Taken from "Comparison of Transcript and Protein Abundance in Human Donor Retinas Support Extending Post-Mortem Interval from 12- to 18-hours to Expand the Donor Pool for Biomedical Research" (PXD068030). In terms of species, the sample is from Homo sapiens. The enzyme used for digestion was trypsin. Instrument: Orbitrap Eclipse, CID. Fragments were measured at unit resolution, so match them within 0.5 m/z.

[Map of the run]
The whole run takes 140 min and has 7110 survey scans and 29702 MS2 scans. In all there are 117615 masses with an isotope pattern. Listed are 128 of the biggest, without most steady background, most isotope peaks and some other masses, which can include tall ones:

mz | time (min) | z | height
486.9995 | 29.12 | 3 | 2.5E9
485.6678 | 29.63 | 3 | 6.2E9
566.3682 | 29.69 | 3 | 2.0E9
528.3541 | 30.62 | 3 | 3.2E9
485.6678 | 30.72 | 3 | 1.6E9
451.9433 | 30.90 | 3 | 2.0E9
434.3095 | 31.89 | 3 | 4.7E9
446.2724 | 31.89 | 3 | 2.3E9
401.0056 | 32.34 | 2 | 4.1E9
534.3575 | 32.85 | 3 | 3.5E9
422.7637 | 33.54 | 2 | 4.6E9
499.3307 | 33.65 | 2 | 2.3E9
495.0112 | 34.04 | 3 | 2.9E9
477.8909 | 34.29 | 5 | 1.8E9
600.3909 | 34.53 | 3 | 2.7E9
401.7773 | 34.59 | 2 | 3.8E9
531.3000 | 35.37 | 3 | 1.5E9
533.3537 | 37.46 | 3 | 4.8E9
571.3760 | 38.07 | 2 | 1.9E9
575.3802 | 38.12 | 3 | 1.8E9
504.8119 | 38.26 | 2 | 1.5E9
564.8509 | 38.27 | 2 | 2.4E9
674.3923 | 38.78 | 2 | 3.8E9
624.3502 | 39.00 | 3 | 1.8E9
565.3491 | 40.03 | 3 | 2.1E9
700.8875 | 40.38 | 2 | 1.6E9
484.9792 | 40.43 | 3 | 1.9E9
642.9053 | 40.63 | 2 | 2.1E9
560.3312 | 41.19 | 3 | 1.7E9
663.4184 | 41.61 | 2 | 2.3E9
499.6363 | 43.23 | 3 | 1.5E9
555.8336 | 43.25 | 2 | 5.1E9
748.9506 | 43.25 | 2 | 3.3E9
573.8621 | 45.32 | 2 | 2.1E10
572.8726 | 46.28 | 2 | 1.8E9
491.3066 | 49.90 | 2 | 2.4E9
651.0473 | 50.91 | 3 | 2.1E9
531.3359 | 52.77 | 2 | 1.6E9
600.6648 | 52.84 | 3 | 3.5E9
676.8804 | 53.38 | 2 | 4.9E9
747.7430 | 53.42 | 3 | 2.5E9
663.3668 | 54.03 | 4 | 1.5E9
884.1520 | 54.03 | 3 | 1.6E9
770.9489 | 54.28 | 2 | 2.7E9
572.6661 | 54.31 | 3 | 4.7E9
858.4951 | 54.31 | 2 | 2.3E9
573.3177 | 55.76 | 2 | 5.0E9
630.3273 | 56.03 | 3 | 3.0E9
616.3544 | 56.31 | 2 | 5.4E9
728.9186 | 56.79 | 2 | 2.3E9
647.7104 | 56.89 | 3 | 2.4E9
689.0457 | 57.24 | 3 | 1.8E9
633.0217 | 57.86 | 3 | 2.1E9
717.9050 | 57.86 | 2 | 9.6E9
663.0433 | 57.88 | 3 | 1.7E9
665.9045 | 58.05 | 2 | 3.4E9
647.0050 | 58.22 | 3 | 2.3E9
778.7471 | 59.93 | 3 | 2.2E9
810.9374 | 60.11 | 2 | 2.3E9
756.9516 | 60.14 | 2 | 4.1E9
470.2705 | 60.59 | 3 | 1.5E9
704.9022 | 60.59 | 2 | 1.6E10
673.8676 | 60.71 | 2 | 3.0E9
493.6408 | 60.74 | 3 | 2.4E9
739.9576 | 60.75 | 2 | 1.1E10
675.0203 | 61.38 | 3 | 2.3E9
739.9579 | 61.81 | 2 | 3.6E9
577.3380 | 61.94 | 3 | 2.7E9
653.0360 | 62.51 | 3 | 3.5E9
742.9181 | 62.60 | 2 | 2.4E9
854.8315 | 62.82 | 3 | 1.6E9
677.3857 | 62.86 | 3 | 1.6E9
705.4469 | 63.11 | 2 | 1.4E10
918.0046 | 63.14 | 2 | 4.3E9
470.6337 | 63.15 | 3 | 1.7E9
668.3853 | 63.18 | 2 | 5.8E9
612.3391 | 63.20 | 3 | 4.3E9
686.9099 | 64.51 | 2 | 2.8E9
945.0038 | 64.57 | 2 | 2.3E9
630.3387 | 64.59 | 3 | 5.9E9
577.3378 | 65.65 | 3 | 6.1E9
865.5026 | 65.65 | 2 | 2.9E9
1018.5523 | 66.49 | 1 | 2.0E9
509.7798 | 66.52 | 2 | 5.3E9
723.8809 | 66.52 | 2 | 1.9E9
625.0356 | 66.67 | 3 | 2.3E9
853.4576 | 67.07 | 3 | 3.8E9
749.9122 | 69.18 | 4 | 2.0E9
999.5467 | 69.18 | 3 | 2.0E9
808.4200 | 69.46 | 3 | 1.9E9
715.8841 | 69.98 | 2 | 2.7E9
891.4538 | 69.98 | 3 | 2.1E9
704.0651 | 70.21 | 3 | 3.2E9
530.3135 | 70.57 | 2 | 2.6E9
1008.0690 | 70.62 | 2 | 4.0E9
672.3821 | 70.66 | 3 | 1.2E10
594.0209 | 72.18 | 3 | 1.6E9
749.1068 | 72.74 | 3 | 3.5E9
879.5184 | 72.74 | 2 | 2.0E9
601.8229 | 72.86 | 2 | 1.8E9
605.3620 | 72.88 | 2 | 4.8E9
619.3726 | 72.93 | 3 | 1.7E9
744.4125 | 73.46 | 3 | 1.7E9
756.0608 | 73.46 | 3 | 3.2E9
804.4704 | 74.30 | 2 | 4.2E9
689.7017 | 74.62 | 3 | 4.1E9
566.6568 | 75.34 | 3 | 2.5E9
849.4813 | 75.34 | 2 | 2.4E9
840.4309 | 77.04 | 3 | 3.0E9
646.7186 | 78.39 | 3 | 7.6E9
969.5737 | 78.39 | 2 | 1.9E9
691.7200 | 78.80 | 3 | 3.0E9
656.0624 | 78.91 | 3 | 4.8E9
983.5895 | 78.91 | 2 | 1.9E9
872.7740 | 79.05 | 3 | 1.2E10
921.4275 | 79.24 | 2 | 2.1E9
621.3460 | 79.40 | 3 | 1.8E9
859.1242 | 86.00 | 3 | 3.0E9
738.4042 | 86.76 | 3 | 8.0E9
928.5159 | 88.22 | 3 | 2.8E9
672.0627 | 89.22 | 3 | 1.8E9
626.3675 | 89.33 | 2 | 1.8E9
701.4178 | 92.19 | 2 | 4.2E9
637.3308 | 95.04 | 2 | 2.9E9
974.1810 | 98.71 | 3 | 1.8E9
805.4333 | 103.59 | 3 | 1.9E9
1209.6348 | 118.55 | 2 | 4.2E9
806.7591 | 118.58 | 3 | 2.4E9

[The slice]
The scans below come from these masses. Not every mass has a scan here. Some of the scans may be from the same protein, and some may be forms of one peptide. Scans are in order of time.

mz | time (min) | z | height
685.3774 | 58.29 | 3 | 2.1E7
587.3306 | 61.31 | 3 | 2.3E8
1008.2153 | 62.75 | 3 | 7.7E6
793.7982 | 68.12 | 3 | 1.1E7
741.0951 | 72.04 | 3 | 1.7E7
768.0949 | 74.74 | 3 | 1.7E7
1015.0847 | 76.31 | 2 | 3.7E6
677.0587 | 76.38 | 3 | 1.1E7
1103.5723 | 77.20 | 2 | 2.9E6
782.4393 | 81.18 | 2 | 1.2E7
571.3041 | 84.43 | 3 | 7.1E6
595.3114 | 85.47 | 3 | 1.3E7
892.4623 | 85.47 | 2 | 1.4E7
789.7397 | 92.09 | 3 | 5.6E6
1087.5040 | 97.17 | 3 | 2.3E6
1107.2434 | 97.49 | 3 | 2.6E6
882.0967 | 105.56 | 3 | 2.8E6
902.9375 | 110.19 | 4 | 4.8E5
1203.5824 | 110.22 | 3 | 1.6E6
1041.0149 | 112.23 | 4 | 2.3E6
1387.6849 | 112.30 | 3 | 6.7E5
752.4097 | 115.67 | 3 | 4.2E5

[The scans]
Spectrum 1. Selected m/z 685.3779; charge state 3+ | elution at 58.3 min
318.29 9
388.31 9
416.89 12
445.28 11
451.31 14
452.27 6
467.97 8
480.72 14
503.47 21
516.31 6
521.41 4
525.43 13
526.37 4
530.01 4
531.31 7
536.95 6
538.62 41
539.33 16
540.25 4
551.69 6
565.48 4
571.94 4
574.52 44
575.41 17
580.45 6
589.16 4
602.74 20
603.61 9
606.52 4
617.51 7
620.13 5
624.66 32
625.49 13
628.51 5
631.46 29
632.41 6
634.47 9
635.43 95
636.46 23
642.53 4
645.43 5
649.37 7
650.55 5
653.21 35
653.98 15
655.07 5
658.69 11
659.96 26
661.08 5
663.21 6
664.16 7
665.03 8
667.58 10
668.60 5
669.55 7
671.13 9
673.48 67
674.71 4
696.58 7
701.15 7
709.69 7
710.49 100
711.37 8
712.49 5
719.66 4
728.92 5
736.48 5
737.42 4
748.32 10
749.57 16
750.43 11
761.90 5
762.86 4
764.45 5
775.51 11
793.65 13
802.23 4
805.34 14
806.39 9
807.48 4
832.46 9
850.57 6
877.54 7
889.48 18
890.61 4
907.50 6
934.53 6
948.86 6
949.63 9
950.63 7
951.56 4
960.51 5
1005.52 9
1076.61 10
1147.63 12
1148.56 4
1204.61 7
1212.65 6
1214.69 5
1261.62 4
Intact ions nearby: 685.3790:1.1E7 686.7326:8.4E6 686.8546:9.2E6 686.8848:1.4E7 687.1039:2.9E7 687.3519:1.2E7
Annotation: 318.29 y3(2+), 451.31 y1, 503.47 b7(2+), 525.43 y9(2+), 538.62 b8(2+) or y2, 574.52 b9(2+), 602.74 b10(2+), 631.46 b11(2+) or b3-18, 635.43 y3, 636.46 y3 isotope, 649.37 b3, 659.96 b12(2+), 710.49 b13(2+), 736.48 y4, 764.45 b4, 775.51 y5-18, 793.65 b15-18(2+) or y5, 832.46 y6-18, 850.57 y6, 877.54 b5, 889.48 y7-18, 907.50 y7, 934.53 b6, 1005.52 b7, 1076.61 b8, 1147.63 b9, 1148.56 b9 isotope, 1204.61 b10, 1261.62 b11
Candidate: (tmtpro)-TWGDLGAAAGGGTPSK(tmtpro) [99%]

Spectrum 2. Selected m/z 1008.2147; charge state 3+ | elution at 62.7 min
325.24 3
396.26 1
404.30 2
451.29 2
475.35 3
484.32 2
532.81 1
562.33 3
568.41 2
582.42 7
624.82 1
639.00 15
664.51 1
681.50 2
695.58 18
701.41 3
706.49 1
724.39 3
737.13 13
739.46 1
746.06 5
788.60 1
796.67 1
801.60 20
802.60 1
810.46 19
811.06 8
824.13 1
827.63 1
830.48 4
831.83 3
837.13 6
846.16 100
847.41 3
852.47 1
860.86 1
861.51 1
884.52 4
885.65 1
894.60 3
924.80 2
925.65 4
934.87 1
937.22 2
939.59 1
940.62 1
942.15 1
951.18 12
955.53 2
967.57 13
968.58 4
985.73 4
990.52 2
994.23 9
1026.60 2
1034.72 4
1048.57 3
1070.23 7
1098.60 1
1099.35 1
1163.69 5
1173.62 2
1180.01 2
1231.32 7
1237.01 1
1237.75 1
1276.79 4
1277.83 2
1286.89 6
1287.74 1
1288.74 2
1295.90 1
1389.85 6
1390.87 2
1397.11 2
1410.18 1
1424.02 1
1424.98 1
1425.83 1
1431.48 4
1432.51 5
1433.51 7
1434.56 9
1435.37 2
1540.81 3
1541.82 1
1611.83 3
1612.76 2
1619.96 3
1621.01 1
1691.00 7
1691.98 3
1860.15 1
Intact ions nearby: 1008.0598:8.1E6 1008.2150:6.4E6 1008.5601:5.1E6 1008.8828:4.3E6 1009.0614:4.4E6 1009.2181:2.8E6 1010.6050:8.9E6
Annotation: 451.29 y1, 562.33 b2, 810.46 y4-17, 884.52 y5, 885.65 y5 isotope, 924.80 y11(2+), 925.65 b11(2+), 955.53 y6, 1034.72 b13(2+), 1070.23 b14(2+), 1231.32 y17(2+)
Candidate: (tmtpro)-QEPGSNEEIK(tmtpro)EFAAGYNVK(tmtpro) [90%]

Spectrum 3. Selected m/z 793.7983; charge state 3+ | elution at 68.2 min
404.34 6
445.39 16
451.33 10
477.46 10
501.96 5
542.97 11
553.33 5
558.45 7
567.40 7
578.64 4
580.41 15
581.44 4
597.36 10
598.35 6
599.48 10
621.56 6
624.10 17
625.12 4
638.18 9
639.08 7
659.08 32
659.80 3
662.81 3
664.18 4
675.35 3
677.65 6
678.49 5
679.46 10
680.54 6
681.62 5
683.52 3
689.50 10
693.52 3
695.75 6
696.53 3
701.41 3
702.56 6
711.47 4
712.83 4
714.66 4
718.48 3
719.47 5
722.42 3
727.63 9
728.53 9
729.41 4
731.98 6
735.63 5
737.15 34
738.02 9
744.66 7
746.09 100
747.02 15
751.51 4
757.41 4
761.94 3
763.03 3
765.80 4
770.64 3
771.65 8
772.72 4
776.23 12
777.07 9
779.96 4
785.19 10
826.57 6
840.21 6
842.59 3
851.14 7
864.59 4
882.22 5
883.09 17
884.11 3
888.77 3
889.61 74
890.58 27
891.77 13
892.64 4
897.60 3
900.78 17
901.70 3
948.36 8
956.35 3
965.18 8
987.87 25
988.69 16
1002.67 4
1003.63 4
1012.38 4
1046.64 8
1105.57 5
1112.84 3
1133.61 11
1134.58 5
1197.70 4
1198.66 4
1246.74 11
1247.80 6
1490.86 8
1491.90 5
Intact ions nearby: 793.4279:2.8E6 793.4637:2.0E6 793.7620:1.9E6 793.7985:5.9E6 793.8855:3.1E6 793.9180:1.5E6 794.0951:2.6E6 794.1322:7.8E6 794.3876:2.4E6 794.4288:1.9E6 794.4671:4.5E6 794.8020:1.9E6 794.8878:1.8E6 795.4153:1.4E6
Annotation: 445.39 y5(2+), 451.33 y1, 580.41 y2, 581.44 y2 isotope, 624.10 y8(2+), 679.46 y3, 689.50 b9(2+), 701.41 b6, 737.15 b10-18(2+), 746.09 b10(2+), 840.21 y9(2+), 851.14 b12(2+), 889.61 y5, 890.58 y5 isotope, 897.60 y10(2+), 900.78 b13(2+), 965.18 b14(2+), 1002.67 y6, 1133.61 b7, 1134.58 b7 isotope, 1246.74 y8, 1247.80 y8 isotope, 1490.86 b10, 1491.90 b10 isotope
Candidate: NELQTDK(tmtpro)PFIPLVEK(tmtpro) [99%]

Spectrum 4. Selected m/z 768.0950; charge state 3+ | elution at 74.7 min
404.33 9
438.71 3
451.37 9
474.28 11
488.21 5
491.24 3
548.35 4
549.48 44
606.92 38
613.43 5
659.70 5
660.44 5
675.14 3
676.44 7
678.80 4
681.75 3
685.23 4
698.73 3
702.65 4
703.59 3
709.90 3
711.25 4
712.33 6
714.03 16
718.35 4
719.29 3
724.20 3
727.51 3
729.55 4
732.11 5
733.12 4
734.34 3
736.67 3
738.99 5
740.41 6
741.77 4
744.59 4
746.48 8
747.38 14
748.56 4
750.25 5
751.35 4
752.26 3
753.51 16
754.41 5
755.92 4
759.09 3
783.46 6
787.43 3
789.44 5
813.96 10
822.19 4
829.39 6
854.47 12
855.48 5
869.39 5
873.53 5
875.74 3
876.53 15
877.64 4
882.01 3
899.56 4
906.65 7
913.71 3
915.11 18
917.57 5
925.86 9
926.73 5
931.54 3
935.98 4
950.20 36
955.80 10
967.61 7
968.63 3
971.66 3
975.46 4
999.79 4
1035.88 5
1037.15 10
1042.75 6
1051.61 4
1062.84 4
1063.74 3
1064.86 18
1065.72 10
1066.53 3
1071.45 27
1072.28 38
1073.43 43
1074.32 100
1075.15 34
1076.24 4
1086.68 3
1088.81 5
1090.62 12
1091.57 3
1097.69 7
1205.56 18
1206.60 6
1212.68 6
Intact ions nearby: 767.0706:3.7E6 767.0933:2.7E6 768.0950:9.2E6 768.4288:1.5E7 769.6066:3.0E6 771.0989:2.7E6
Annotation: 404.33 b1, 474.28 y4, 548.35 b3, 549.48 y10(2+), 606.92 y11(2+), 676.44 b4, 714.03 y13(2+), 747.38 b5, 748.56 b5 isotope, 813.96 y15(2+), 854.47 y8-17, 855.48 y8-17 isotope, 876.53 b6, 877.64 b6 isotope, 915.11 b15(2+), 950.20 y18(2+), 1064.86 b18(2+), 1090.62 b8, 1091.57 b8 isotope, 1097.69 y10, 1205.56 b9, 1206.60 b9 isotope, 1212.68 y11
Candidate: (tmtpro)-VSGQAEVDDILAAVRPTTR [99%]

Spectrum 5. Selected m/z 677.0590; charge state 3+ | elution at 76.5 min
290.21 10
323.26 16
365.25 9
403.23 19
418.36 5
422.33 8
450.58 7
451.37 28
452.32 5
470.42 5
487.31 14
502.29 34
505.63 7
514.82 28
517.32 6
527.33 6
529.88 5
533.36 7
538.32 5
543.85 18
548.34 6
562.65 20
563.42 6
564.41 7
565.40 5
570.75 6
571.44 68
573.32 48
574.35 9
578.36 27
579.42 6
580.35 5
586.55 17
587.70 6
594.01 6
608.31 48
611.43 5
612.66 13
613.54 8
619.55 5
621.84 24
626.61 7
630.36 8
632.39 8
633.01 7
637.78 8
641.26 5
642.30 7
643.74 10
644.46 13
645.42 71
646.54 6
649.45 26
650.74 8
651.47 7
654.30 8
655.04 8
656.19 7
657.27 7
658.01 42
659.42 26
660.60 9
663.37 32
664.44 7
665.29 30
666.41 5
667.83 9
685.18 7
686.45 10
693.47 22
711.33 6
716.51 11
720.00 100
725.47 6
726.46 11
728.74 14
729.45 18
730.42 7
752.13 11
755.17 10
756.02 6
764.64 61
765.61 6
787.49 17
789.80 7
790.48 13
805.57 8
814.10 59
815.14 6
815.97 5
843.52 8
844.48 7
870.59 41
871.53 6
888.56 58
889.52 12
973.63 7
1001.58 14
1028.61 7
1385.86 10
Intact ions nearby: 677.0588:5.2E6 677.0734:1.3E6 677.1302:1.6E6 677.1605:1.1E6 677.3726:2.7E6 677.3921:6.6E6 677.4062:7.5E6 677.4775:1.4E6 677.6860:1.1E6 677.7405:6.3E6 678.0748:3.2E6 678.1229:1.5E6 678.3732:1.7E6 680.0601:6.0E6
Annotation: 290.21 y2, 365.25 b4(2+), 403.23 y3, 418.36 b1, 502.29 y4, 514.82 b7(2+), 533.36 b2, 571.44 b8(2+), 573.32 y5, 574.35 y5 isotope, 594.01 y11(2+), 621.84 b9(2+), 630.36 b3, 650.74 y12(2+), 663.37 b10-18(2+), 686.45 y6, 720.00 b11-18(2+), 729.45 b4, 730.42 b4 isotope, 764.64 b12(2+), 787.49 y7, 814.10 b13(2+), 843.52 b5, 870.59 b14(2+), 888.56 y8, 889.52 y8 isotope, 1001.58 y9, 1028.61 b7
Candidate: (tmtpro)-IDPVNGQITTIAVLDR [99%]

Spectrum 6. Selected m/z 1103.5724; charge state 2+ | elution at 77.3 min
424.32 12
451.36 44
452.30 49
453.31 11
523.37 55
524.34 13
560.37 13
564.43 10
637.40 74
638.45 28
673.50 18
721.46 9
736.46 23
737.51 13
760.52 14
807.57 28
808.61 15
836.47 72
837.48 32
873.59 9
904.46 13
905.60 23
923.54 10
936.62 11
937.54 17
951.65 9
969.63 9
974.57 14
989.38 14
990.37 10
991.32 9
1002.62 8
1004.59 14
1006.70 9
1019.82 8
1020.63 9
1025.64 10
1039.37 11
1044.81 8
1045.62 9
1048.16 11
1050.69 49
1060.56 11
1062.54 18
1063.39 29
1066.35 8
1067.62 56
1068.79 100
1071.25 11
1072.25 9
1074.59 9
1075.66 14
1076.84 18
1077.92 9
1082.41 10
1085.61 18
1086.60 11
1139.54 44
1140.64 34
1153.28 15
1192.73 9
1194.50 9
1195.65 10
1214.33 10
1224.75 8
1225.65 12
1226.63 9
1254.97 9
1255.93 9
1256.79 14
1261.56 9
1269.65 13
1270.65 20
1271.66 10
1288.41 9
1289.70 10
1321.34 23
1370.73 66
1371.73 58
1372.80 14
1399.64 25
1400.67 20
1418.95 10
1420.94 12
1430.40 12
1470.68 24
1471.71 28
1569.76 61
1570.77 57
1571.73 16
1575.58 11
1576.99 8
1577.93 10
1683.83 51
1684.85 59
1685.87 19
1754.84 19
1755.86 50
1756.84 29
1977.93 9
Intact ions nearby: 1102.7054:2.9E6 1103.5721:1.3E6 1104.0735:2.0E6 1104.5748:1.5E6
Annotation: 424.32 a1, 451.36 y1, 452.30 b1, 453.31 b1 isotope, 523.37 b2, 524.34 b2 isotope, 637.40 y2, 638.45 y2 isotope, 721.46 b4, 736.46 y3, 737.51 y3 isotope, 807.57 y4, 808.61 y4 isotope, 836.47 b5, 837.48 b5 isotope, 936.62 y5, 937.54 b6, 1067.62 y6, 1139.54 b8, 1140.64 b8 isotope, 1269.65 y8, 1270.65 b9, 1271.66 b9 isotope, 1370.73 y9, 1371.73 y9 isotope, 1399.64 b10, 1400.67 b10 isotope, 1470.68 b11, 1569.76 b12, 1570.77 b12 isotope, 1683.83 y12, 1684.85 y12 isotope, 1754.84 y13, 1755.86 b13, 1756.84 b13 isotope
Candidate: (tmtpro)-FAPTDTSDMEAVWK(tmtpro) [99%]

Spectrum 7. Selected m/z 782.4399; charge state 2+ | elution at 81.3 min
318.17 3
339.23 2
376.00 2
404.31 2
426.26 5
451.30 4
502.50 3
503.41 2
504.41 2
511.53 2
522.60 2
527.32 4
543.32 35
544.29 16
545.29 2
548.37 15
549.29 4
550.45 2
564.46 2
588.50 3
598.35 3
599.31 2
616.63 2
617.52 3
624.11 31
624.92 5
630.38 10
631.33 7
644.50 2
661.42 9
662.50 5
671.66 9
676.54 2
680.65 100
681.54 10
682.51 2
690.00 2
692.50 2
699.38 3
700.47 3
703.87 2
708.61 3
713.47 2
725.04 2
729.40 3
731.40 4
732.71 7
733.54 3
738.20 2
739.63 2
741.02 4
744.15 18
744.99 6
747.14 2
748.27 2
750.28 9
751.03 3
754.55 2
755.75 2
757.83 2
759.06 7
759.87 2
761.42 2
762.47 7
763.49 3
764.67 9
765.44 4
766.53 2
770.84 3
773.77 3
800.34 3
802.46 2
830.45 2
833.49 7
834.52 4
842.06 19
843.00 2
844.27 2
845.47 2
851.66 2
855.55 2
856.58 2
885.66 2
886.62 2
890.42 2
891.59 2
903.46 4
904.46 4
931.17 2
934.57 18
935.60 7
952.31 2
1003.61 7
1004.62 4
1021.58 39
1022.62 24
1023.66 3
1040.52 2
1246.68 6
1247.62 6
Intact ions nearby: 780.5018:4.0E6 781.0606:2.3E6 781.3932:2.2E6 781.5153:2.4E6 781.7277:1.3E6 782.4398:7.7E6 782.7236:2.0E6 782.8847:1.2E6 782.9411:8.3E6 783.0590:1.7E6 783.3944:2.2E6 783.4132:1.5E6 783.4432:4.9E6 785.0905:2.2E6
Annotation: 318.17 y2, 543.32 y5, 544.29 y5 isotope, 548.37 b3, 549.29 b3 isotope, 630.38 y6, 661.42 b4, 662.50 b4 isotope, 713.47 y7-18, 731.40 y7, 762.47 b5, 763.49 b5 isotope, 833.49 b6, 834.52 b6 isotope, 903.46 y9, 934.57 b7, 935.60 b7 isotope, 1003.61 b8-18, 1004.62 b8-18 isotope, 1021.58 b8, 1022.62 b8 isotope, 1246.68 b11
Candidate: (tmtpro)-AATITATSPGALW [99%]

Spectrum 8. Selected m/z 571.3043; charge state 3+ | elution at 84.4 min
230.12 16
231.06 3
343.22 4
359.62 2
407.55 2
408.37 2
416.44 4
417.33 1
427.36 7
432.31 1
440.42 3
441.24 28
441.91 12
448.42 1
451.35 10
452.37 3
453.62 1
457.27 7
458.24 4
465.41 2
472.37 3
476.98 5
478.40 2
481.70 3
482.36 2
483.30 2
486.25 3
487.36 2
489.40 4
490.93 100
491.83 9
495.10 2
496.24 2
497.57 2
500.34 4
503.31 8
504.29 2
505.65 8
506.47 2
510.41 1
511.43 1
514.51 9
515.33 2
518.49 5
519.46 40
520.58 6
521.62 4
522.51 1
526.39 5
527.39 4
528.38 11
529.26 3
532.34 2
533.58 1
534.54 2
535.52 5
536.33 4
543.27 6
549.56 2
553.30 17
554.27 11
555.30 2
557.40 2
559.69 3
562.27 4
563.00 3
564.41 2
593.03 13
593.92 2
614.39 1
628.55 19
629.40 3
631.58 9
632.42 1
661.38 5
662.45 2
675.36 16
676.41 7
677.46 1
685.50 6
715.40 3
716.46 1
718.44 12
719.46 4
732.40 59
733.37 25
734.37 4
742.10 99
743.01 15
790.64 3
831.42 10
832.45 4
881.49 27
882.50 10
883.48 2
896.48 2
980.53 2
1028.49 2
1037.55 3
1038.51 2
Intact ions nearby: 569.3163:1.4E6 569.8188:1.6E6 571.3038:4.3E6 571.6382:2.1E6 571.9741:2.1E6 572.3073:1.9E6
Annotation: 230.12 y2, 343.22 y3, 441.24 b5(2+), 457.27 y4, 490.93 b6(2+), 519.46 b7(2+), 528.38 y5, 529.26 y5 isotope, 532.34 b2, 593.03 b8(2+), 628.55 b9(2+), 661.38 b3, 662.45 b3 isotope, 675.36 y6, 718.44 b4, 719.46 b4 isotope, 732.40 y7, 733.37 y7 isotope, 742.10 b11(2+), 831.42 y8, 832.45 y8 isotope, 881.49 b5, 882.50 b5 isotope, 1037.55 b7, 1038.51 b7 isotope
Candidate: (tmtpro)-NLEGYVGFANLPN [99%]

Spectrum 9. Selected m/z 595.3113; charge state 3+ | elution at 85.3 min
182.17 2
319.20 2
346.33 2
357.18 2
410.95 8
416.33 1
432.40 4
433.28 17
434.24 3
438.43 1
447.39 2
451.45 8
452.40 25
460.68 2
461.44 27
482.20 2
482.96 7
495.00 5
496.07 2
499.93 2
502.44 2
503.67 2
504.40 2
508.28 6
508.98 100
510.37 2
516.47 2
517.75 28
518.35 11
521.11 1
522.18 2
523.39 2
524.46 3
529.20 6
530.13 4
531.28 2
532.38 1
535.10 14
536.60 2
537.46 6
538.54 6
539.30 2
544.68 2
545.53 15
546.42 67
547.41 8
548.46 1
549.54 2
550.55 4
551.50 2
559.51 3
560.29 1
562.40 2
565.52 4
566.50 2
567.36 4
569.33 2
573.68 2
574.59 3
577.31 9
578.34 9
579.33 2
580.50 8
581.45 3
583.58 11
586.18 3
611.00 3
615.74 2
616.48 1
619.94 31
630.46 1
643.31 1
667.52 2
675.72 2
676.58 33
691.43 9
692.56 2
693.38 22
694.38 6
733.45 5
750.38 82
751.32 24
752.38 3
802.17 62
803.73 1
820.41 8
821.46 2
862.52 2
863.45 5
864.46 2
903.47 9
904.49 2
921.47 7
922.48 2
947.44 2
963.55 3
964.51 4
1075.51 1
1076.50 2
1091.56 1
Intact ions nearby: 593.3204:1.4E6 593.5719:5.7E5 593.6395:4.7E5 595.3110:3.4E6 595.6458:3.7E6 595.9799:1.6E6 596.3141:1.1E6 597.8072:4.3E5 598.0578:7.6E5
Annotation: 319.20 y2, 432.40 y7(2+), 433.28 y3, 434.24 y3 isotope, 452.40 b6-18(2+), 461.44 b6(2+), 482.96 y8(2+), 508.98 b7-18(2+), 517.75 b7(2+), 546.42 b8(2+) or y4, 578.34 b3, 579.33 b3 isotope, 619.94 b9(2+), 676.58 b10(2+), 691.43 b4, 692.56 b4 isotope, 693.38 y5, 694.38 y5 isotope, 750.38 y6, 751.32 y6 isotope, 802.17 b12(2+), 820.41 b5, 821.46 b5 isotope, 863.45 y7, 864.46 y7 isotope, 903.47 b6-18, 904.49 b6-18 isotope, 921.47 b6, 922.48 b6 isotope, 964.51 y8
Candidate: (tmtpro)-SDALETLGFLNHY [99%]

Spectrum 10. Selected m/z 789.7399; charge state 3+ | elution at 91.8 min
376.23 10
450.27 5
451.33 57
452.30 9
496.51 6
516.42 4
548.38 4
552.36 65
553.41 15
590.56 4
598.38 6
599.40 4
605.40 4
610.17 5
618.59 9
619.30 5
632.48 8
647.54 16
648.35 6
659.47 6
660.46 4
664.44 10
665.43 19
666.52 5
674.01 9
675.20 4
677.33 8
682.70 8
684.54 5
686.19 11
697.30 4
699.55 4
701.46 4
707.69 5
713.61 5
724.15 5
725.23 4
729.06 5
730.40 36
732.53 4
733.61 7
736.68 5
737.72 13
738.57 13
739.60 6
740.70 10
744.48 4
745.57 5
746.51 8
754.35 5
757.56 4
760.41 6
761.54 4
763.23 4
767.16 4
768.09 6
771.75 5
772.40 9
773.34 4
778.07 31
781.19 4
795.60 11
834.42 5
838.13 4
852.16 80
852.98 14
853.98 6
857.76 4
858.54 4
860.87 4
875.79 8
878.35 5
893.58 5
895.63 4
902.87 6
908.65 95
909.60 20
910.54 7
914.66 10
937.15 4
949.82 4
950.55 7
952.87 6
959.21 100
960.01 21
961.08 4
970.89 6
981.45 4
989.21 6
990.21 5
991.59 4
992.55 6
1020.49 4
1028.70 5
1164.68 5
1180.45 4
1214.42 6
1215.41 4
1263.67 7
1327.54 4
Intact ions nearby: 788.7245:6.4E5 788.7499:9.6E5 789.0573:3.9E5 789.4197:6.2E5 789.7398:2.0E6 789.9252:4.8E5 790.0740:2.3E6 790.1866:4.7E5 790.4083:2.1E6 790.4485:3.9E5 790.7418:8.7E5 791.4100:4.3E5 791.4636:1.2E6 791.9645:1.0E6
Annotation: 376.23 b1, 451.33 y1, 452.30 y1 isotope, 552.36 y2, 553.41 y2 isotope, 647.54 b4 or y3-18, 664.44 b9(2+), 665.43 y3, 666.52 y3 isotope, 737.72 b10(2+), 795.60 b11(2+), 852.16 b12(2+), 860.87 y11(2+), 893.58 y5, 908.65 b13(2+), 959.21 b14(2+), 1020.49 b7, 1180.45 b8, 1327.54 b9
Candidate: (tmtpro)-APSSDEEC(cam)FFDLLTK(tmtpro) [99%]

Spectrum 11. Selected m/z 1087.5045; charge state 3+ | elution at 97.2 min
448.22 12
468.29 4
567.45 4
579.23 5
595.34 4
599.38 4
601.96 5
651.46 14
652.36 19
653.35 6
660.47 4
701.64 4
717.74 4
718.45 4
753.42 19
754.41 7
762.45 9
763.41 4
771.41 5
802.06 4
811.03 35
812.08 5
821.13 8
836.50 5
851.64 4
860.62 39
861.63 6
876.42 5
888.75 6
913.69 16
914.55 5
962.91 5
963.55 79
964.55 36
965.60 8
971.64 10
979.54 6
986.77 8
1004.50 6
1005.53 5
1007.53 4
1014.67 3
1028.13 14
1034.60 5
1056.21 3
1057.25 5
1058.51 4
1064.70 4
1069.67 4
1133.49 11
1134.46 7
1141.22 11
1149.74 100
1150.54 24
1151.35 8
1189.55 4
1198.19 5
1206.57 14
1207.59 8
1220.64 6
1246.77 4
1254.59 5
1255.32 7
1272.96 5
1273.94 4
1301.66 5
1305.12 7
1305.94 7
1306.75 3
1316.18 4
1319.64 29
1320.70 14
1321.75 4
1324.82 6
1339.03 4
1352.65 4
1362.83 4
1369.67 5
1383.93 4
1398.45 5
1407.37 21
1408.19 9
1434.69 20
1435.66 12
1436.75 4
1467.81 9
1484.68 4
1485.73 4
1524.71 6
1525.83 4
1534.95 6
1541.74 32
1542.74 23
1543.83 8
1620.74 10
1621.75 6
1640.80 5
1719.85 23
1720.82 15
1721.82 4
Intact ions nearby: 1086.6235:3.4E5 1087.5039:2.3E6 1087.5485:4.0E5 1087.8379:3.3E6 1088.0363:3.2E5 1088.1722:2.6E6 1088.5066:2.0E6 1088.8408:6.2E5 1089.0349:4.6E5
Annotation: 448.22 y3, 468.29 b1, 595.34 y4, 599.38 b2, 652.36 y5, 653.35 y5 isotope, 753.42 y6, 754.41 y6 isotope, 762.45 b3, 763.41 b3 isotope, 771.41 y13(2+), 811.03 b10(2+), 821.13 y14(2+), 860.62 b11(2+), 876.42 b4, 963.55 y8, 964.55 y8 isotope, 971.64 y16(2+), 1004.50 b5, 1005.53 b5 isotope, 1028.13 b14(2+), 1064.70 y18(2+), 1133.49 b6, 1134.46 b6 isotope, 1149.74 b16(2+), 1198.19 b17(2+), 1206.57 y10, 1207.59 y10 isotope, 1220.64 b7, 1254.59 b18(2+), 1301.66 b8-18, 1305.12 b19(2+), 1319.64 b8, 1320.70 b8 isotope, 1352.65 y11-17, 1369.67 y11, 1407.37 b21(2+), 1434.69 b9, 1435.66 b9 isotope, 1484.68 y12, 1485.73 y12 isotope, 1524.71 y13-17, 1525.83 y13-17 isotope, 1541.74 y13, 1542.74 y13 isotope, 1620.74 b10, 1621.75 b10 isotope, 1640.80 y14, 1719.85 b11, 1720.82 b11 isotope
Candidate: (tmtpro)-YMYNQESVDWVGDYNEPLTGFSWR [99%]

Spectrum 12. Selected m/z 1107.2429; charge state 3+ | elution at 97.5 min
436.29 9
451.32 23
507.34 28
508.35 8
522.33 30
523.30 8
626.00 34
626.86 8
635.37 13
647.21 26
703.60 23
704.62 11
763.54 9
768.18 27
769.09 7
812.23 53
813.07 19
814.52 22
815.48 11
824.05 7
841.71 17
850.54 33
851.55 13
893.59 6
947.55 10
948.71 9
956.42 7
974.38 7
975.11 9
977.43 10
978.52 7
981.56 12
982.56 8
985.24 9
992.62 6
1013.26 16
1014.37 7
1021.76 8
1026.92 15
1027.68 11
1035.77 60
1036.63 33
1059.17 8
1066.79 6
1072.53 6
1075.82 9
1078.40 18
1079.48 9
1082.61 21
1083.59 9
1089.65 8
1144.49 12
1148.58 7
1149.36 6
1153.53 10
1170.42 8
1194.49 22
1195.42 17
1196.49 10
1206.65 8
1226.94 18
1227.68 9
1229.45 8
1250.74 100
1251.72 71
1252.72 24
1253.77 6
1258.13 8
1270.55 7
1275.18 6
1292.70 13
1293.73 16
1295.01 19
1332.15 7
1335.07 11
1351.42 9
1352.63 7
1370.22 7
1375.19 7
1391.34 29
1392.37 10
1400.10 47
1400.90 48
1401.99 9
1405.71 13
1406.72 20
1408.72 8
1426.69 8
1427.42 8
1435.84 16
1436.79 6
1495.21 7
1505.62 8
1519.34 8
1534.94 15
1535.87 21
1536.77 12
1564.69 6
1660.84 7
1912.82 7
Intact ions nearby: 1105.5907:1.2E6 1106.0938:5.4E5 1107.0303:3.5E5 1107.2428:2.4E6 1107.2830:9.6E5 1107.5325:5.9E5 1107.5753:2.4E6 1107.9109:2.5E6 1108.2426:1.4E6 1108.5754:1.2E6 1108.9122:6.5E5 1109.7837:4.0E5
Annotation: 436.29 b1, 451.32 y1, 507.34 b2, 508.35 b2 isotope, 522.33 y2, 523.30 y2 isotope, 626.00 y9(2+), 635.37 y3, 763.54 y4, 814.52 b5, 815.48 b5 isotope, 841.71 b12(2+), 850.54 y5, 851.55 y5 isotope, 893.59 y14(2+), 947.55 b14-18(2+), 956.42 b14(2+), 977.43 b6, 978.52 b6 isotope, 981.56 y6, 982.56 y6 isotope, 985.24 b15(2+), 1035.77 b16(2+), 1082.61 y7, 1083.59 y7 isotope, 1153.53 y8, 1170.42 b19(2+), 1250.74 y9, 1251.72 y9 isotope, 1292.70 b9, 1400.10 b23(2+), 1405.71 b10, 1408.72 y11, 1534.94 b11
Candidate: (tmtpro)-MAPPIYTDVLEFDDGTPATMSQIAK(tmtpro) [99%]

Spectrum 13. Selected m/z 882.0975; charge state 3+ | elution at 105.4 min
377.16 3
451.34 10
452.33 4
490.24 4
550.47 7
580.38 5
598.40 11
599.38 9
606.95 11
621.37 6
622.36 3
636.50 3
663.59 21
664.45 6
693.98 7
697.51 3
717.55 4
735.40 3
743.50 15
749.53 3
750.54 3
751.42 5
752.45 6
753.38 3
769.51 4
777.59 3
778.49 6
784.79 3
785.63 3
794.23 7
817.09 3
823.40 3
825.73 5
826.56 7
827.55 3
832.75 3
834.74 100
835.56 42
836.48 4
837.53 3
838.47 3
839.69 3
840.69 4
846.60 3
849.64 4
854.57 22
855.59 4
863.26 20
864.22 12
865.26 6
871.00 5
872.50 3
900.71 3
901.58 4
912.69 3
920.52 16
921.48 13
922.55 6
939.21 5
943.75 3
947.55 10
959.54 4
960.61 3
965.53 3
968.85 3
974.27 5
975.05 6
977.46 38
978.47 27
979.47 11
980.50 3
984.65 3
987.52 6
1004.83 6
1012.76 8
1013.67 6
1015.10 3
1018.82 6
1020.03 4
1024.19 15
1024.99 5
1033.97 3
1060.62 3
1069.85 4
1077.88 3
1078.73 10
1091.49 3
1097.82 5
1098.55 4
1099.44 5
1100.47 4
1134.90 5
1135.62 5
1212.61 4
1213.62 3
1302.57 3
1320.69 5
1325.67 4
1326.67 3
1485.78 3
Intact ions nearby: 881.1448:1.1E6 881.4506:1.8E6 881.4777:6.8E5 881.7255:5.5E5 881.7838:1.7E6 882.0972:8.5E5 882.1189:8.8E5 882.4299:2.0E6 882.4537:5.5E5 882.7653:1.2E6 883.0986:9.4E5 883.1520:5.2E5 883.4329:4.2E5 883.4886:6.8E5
Annotation: 377.16 y3, 490.24 y4, 606.95 b8(2+), 621.37 y5, 622.36 y5 isotope, 663.59 b9(2+), 752.45 y6, 753.38 y6 isotope, 823.40 y7, 834.74 b12(2+), 863.26 b13(2+), 920.52 y8, 977.46 y9, 978.47 y9 isotope, 1099.44 b7, 1100.47 b7 isotope, 1212.61 b8, 1213.62 b8 isotope, 1325.67 b9, 1326.67 b9 isotope
Candidate: (tmtpro)-GC(cam)FSDLDLIDNLGPAMMLSDR [90%]

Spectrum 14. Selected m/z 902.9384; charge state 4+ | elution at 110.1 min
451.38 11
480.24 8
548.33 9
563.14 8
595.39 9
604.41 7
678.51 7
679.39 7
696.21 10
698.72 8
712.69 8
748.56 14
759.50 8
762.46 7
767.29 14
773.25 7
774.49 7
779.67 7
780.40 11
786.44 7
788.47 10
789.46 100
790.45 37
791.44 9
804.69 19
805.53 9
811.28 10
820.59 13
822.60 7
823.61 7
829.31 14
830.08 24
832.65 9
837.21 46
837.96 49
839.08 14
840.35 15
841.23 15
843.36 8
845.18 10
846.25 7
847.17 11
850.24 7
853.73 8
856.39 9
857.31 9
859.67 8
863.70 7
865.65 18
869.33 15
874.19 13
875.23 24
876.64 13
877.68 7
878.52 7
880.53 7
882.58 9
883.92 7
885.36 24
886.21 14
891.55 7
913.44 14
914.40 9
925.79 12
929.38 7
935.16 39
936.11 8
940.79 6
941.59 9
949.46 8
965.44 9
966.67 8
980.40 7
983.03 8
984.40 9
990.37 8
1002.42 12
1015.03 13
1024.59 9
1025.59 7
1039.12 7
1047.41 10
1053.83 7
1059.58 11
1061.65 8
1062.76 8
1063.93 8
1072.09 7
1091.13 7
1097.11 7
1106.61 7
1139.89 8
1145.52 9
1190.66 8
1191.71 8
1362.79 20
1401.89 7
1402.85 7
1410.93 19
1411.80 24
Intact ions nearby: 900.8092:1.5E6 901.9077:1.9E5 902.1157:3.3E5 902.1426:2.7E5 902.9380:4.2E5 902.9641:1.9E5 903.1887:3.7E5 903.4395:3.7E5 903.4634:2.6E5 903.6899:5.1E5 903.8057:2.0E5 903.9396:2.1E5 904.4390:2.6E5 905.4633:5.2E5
Annotation: 480.24 y4, 595.39 y5, 604.41 b2, 696.21 y6, 789.46 b4, 790.45 b4 isotope, 856.39 y7, 880.53 y15(2+), 913.44 y8, 914.40 y8 isotope, 925.79 b15(2+), 965.44 y17(2+) or b6-18, 984.40 y9, 990.37 b16(2+), 1410.93 y26(2+)
Candidate: (tmtpro)-WIGQPPGLNEVLAGLELEDEC(cam)AGC(cam)TDGTFR [90%]

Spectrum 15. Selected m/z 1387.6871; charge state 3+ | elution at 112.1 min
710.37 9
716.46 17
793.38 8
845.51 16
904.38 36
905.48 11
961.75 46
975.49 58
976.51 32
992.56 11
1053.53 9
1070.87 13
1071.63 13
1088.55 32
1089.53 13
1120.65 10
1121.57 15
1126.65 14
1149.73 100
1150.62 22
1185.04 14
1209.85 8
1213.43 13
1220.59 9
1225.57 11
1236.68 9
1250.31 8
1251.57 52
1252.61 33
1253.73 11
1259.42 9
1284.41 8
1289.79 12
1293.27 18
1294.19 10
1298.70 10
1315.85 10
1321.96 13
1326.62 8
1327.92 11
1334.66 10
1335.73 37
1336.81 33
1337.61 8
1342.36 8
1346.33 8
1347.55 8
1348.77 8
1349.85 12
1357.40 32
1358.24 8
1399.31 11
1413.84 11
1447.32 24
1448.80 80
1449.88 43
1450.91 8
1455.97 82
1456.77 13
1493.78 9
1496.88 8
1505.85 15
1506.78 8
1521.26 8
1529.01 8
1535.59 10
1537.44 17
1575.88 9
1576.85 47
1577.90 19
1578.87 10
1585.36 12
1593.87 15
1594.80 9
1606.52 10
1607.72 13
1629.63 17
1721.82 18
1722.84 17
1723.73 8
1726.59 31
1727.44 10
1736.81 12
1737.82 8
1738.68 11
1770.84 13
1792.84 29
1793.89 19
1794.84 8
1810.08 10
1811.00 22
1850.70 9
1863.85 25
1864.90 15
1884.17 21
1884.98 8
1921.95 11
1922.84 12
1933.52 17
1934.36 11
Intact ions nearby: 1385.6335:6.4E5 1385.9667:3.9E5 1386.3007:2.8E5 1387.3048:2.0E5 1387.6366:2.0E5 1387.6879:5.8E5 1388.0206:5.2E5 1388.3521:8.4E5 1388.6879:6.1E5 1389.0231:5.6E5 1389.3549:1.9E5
Annotation: 710.37 y6, 716.46 b4, 845.51 b5, 904.38 y8, 905.48 y8 isotope, 975.49 y9, 976.51 y9 isotope, 992.56 b6, 1088.55 y10, 1089.53 y10 isotope, 1120.65 y20(2+), 1121.57 b7, 1149.73 b18(2+), 1185.04 b19(2+), 1220.59 b20(2+), 1236.68 b8, 1251.57 y11, 1252.61 y11 isotope, 1293.27 y23(2+), 1335.73 b9, 1336.81 b9 isotope, 1357.40 y25(2+), 1399.31 b23(2+), 1413.84 y26(2+), 1448.80 b10, 1449.88 b10 isotope, 1455.97 b24(2+), 1505.85 b11, 1506.78 b11 isotope, 1537.44 b25(2+), 1576.85 b12, 1577.90 b12 isotope, 1585.36 y29(2+), 1593.87 b26(2+), 1721.82 y15, 1722.84 y15 isotope, 1726.59 b29(2+), 1736.81 b13, 1737.82 b13 isotope, 1792.84 y16, 1793.89 y16 isotope, 1863.85 y17, 1884.17 b32(2+), 1921.95 b15, 1922.84 b15 isotope, 1933.52 b33(2+)
Candidate: (tmtpro)-QALVEFEDVLGAC(cam)NAVNYAADNQIYIAGHPAFVNY [98%]

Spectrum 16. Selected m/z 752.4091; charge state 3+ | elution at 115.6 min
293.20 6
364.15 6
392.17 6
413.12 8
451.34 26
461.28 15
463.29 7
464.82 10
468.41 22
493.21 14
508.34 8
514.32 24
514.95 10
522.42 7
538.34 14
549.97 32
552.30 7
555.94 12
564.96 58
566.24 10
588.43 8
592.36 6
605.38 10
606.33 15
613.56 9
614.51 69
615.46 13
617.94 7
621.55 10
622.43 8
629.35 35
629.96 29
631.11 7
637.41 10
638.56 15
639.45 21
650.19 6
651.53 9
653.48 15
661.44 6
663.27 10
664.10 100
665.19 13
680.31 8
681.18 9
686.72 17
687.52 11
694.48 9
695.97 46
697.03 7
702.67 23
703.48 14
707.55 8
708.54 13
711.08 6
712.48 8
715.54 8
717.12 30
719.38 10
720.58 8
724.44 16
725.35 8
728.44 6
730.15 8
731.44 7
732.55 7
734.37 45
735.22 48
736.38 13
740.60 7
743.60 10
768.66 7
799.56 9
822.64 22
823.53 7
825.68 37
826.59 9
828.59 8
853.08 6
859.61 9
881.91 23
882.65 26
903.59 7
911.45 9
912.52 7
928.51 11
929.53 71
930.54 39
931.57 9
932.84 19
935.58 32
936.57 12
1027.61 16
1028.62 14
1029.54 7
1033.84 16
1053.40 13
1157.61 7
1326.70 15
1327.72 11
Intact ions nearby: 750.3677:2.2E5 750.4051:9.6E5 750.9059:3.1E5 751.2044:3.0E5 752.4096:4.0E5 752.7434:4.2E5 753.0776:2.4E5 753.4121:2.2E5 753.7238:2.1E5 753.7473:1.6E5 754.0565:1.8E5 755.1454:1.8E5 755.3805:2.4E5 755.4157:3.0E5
Annotation: 392.17 y4, 493.21 y5, 549.97 b7(2+), 588.43 y6-18, 606.33 y6, 614.51 b8(2+), 664.10 b9(2+), 694.48 b3, 712.48 b10(2+), 719.38 y7, 822.64 b5, 823.53 b5 isotope, 825.68 b12(2+), 881.91 b13(2+), 929.53 y9, 930.54 y9 isotope, 932.84 b14(2+), 935.58 b6, 936.57 b6 isotope, 1033.84 b16(2+), 1157.61 y11, 1326.70 b9, 1327.72 b9 isotope
Candidate: (tmtpro)-FLEAGIYEVPIIITDSGN [90%]

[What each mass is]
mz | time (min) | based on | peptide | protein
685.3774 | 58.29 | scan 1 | (tmtpro)-TWGDLGAAAGGGTPSK(tmtpro) | PRKAR2B
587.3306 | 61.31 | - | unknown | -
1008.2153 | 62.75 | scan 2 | (tmtpro)-QEPGSNEEIK(tmtpro)EFAAGYNVK(tmtpro) | GPX4
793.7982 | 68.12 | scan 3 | NELQTDK(tmtpro)PFIPLVEK(tmtpro) | ARMT1
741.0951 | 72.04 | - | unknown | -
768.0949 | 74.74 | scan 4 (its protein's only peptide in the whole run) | (tmtpro)-VSGQAEVDDILAAVRPTTR | SCLY (rests on one peptide)
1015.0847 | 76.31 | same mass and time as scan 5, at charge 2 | (tmtpro)-IDPVNGQITTIAVLDR | CDH2
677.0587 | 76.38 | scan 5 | (tmtpro)-IDPVNGQITTIAVLDR | CDH2
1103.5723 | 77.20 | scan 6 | (tmtpro)-FAPTDTSDMEAVWK(tmtpro) | VAPB
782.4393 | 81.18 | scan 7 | (tmtpro)-AATITATSPGALW | PRKAR2B
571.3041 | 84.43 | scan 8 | (tmtpro)-NLEGYVGFANLPN | SEPTIN7
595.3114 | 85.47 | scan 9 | (tmtpro)-SDALETLGFLNHY | HNRNPL
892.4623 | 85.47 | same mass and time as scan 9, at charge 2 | (tmtpro)-SDALETLGFLNHY | HNRNPL
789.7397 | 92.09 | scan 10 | (tmtpro)-APSSDEEC(cam)FFDLLTK(tmtpro) | GPSM1
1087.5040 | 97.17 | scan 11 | (tmtpro)-YMYNQESVDWVGDYNEPLTGFSWR | ATL1
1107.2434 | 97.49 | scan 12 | (tmtpro)-MAPPIYTDVLEFDDGTPATMSQIAK(tmtpro) | CYC1
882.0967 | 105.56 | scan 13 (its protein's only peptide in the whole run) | (tmtpro)-GC(cam)FSDLDLIDNLGPAMMLSDR | NUP85 (rests on one peptide)
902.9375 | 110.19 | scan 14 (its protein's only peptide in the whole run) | (tmtpro)-WIGQPPGLNEVLAGLELEDEC(cam)AGC(cam)TDGTFR | CYLD (rests on one peptide)
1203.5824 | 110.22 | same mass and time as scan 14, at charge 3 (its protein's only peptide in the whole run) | (tmtpro)-WIGQPPGLNEVLAGLELEDEC(cam)AGC(cam)TDGTFR | CYLD (rests on one peptide)
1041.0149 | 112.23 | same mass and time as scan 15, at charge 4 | (tmtpro)-QALVEFEDVLGAC(cam)NAVNYAADNQIYIAGHPAFVNY | HNRNPL
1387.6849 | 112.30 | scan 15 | (tmtpro)-QALVEFEDVLGAC(cam)NAVNYAADNQIYIAGHPAFVNY | HNRNPL
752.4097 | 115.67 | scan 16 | (tmtpro)-FLEAGIYEVPIIITDSGN | CDH2

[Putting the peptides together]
- Scans 1 and 7: 2 peptides of cAMP-dependent protein kinase type II-beta regulatory subunit (PRKAR2B, P31323). These scans cover residues 57-72 and 233-245 of its 418 residues.
- Scans 5 and 16: 2 peptides of Cadherin-2 (CDH2, P19022). These scans cover residues 546-561 and 670-687 of its 906 residues.
- Scans 9 and 15: 2 peptides of Heterogeneous nuclear ribonucleoprotein L (HNRNPL, P14866). These scans cover residues 139-173 and 553-565 of its 589 residues.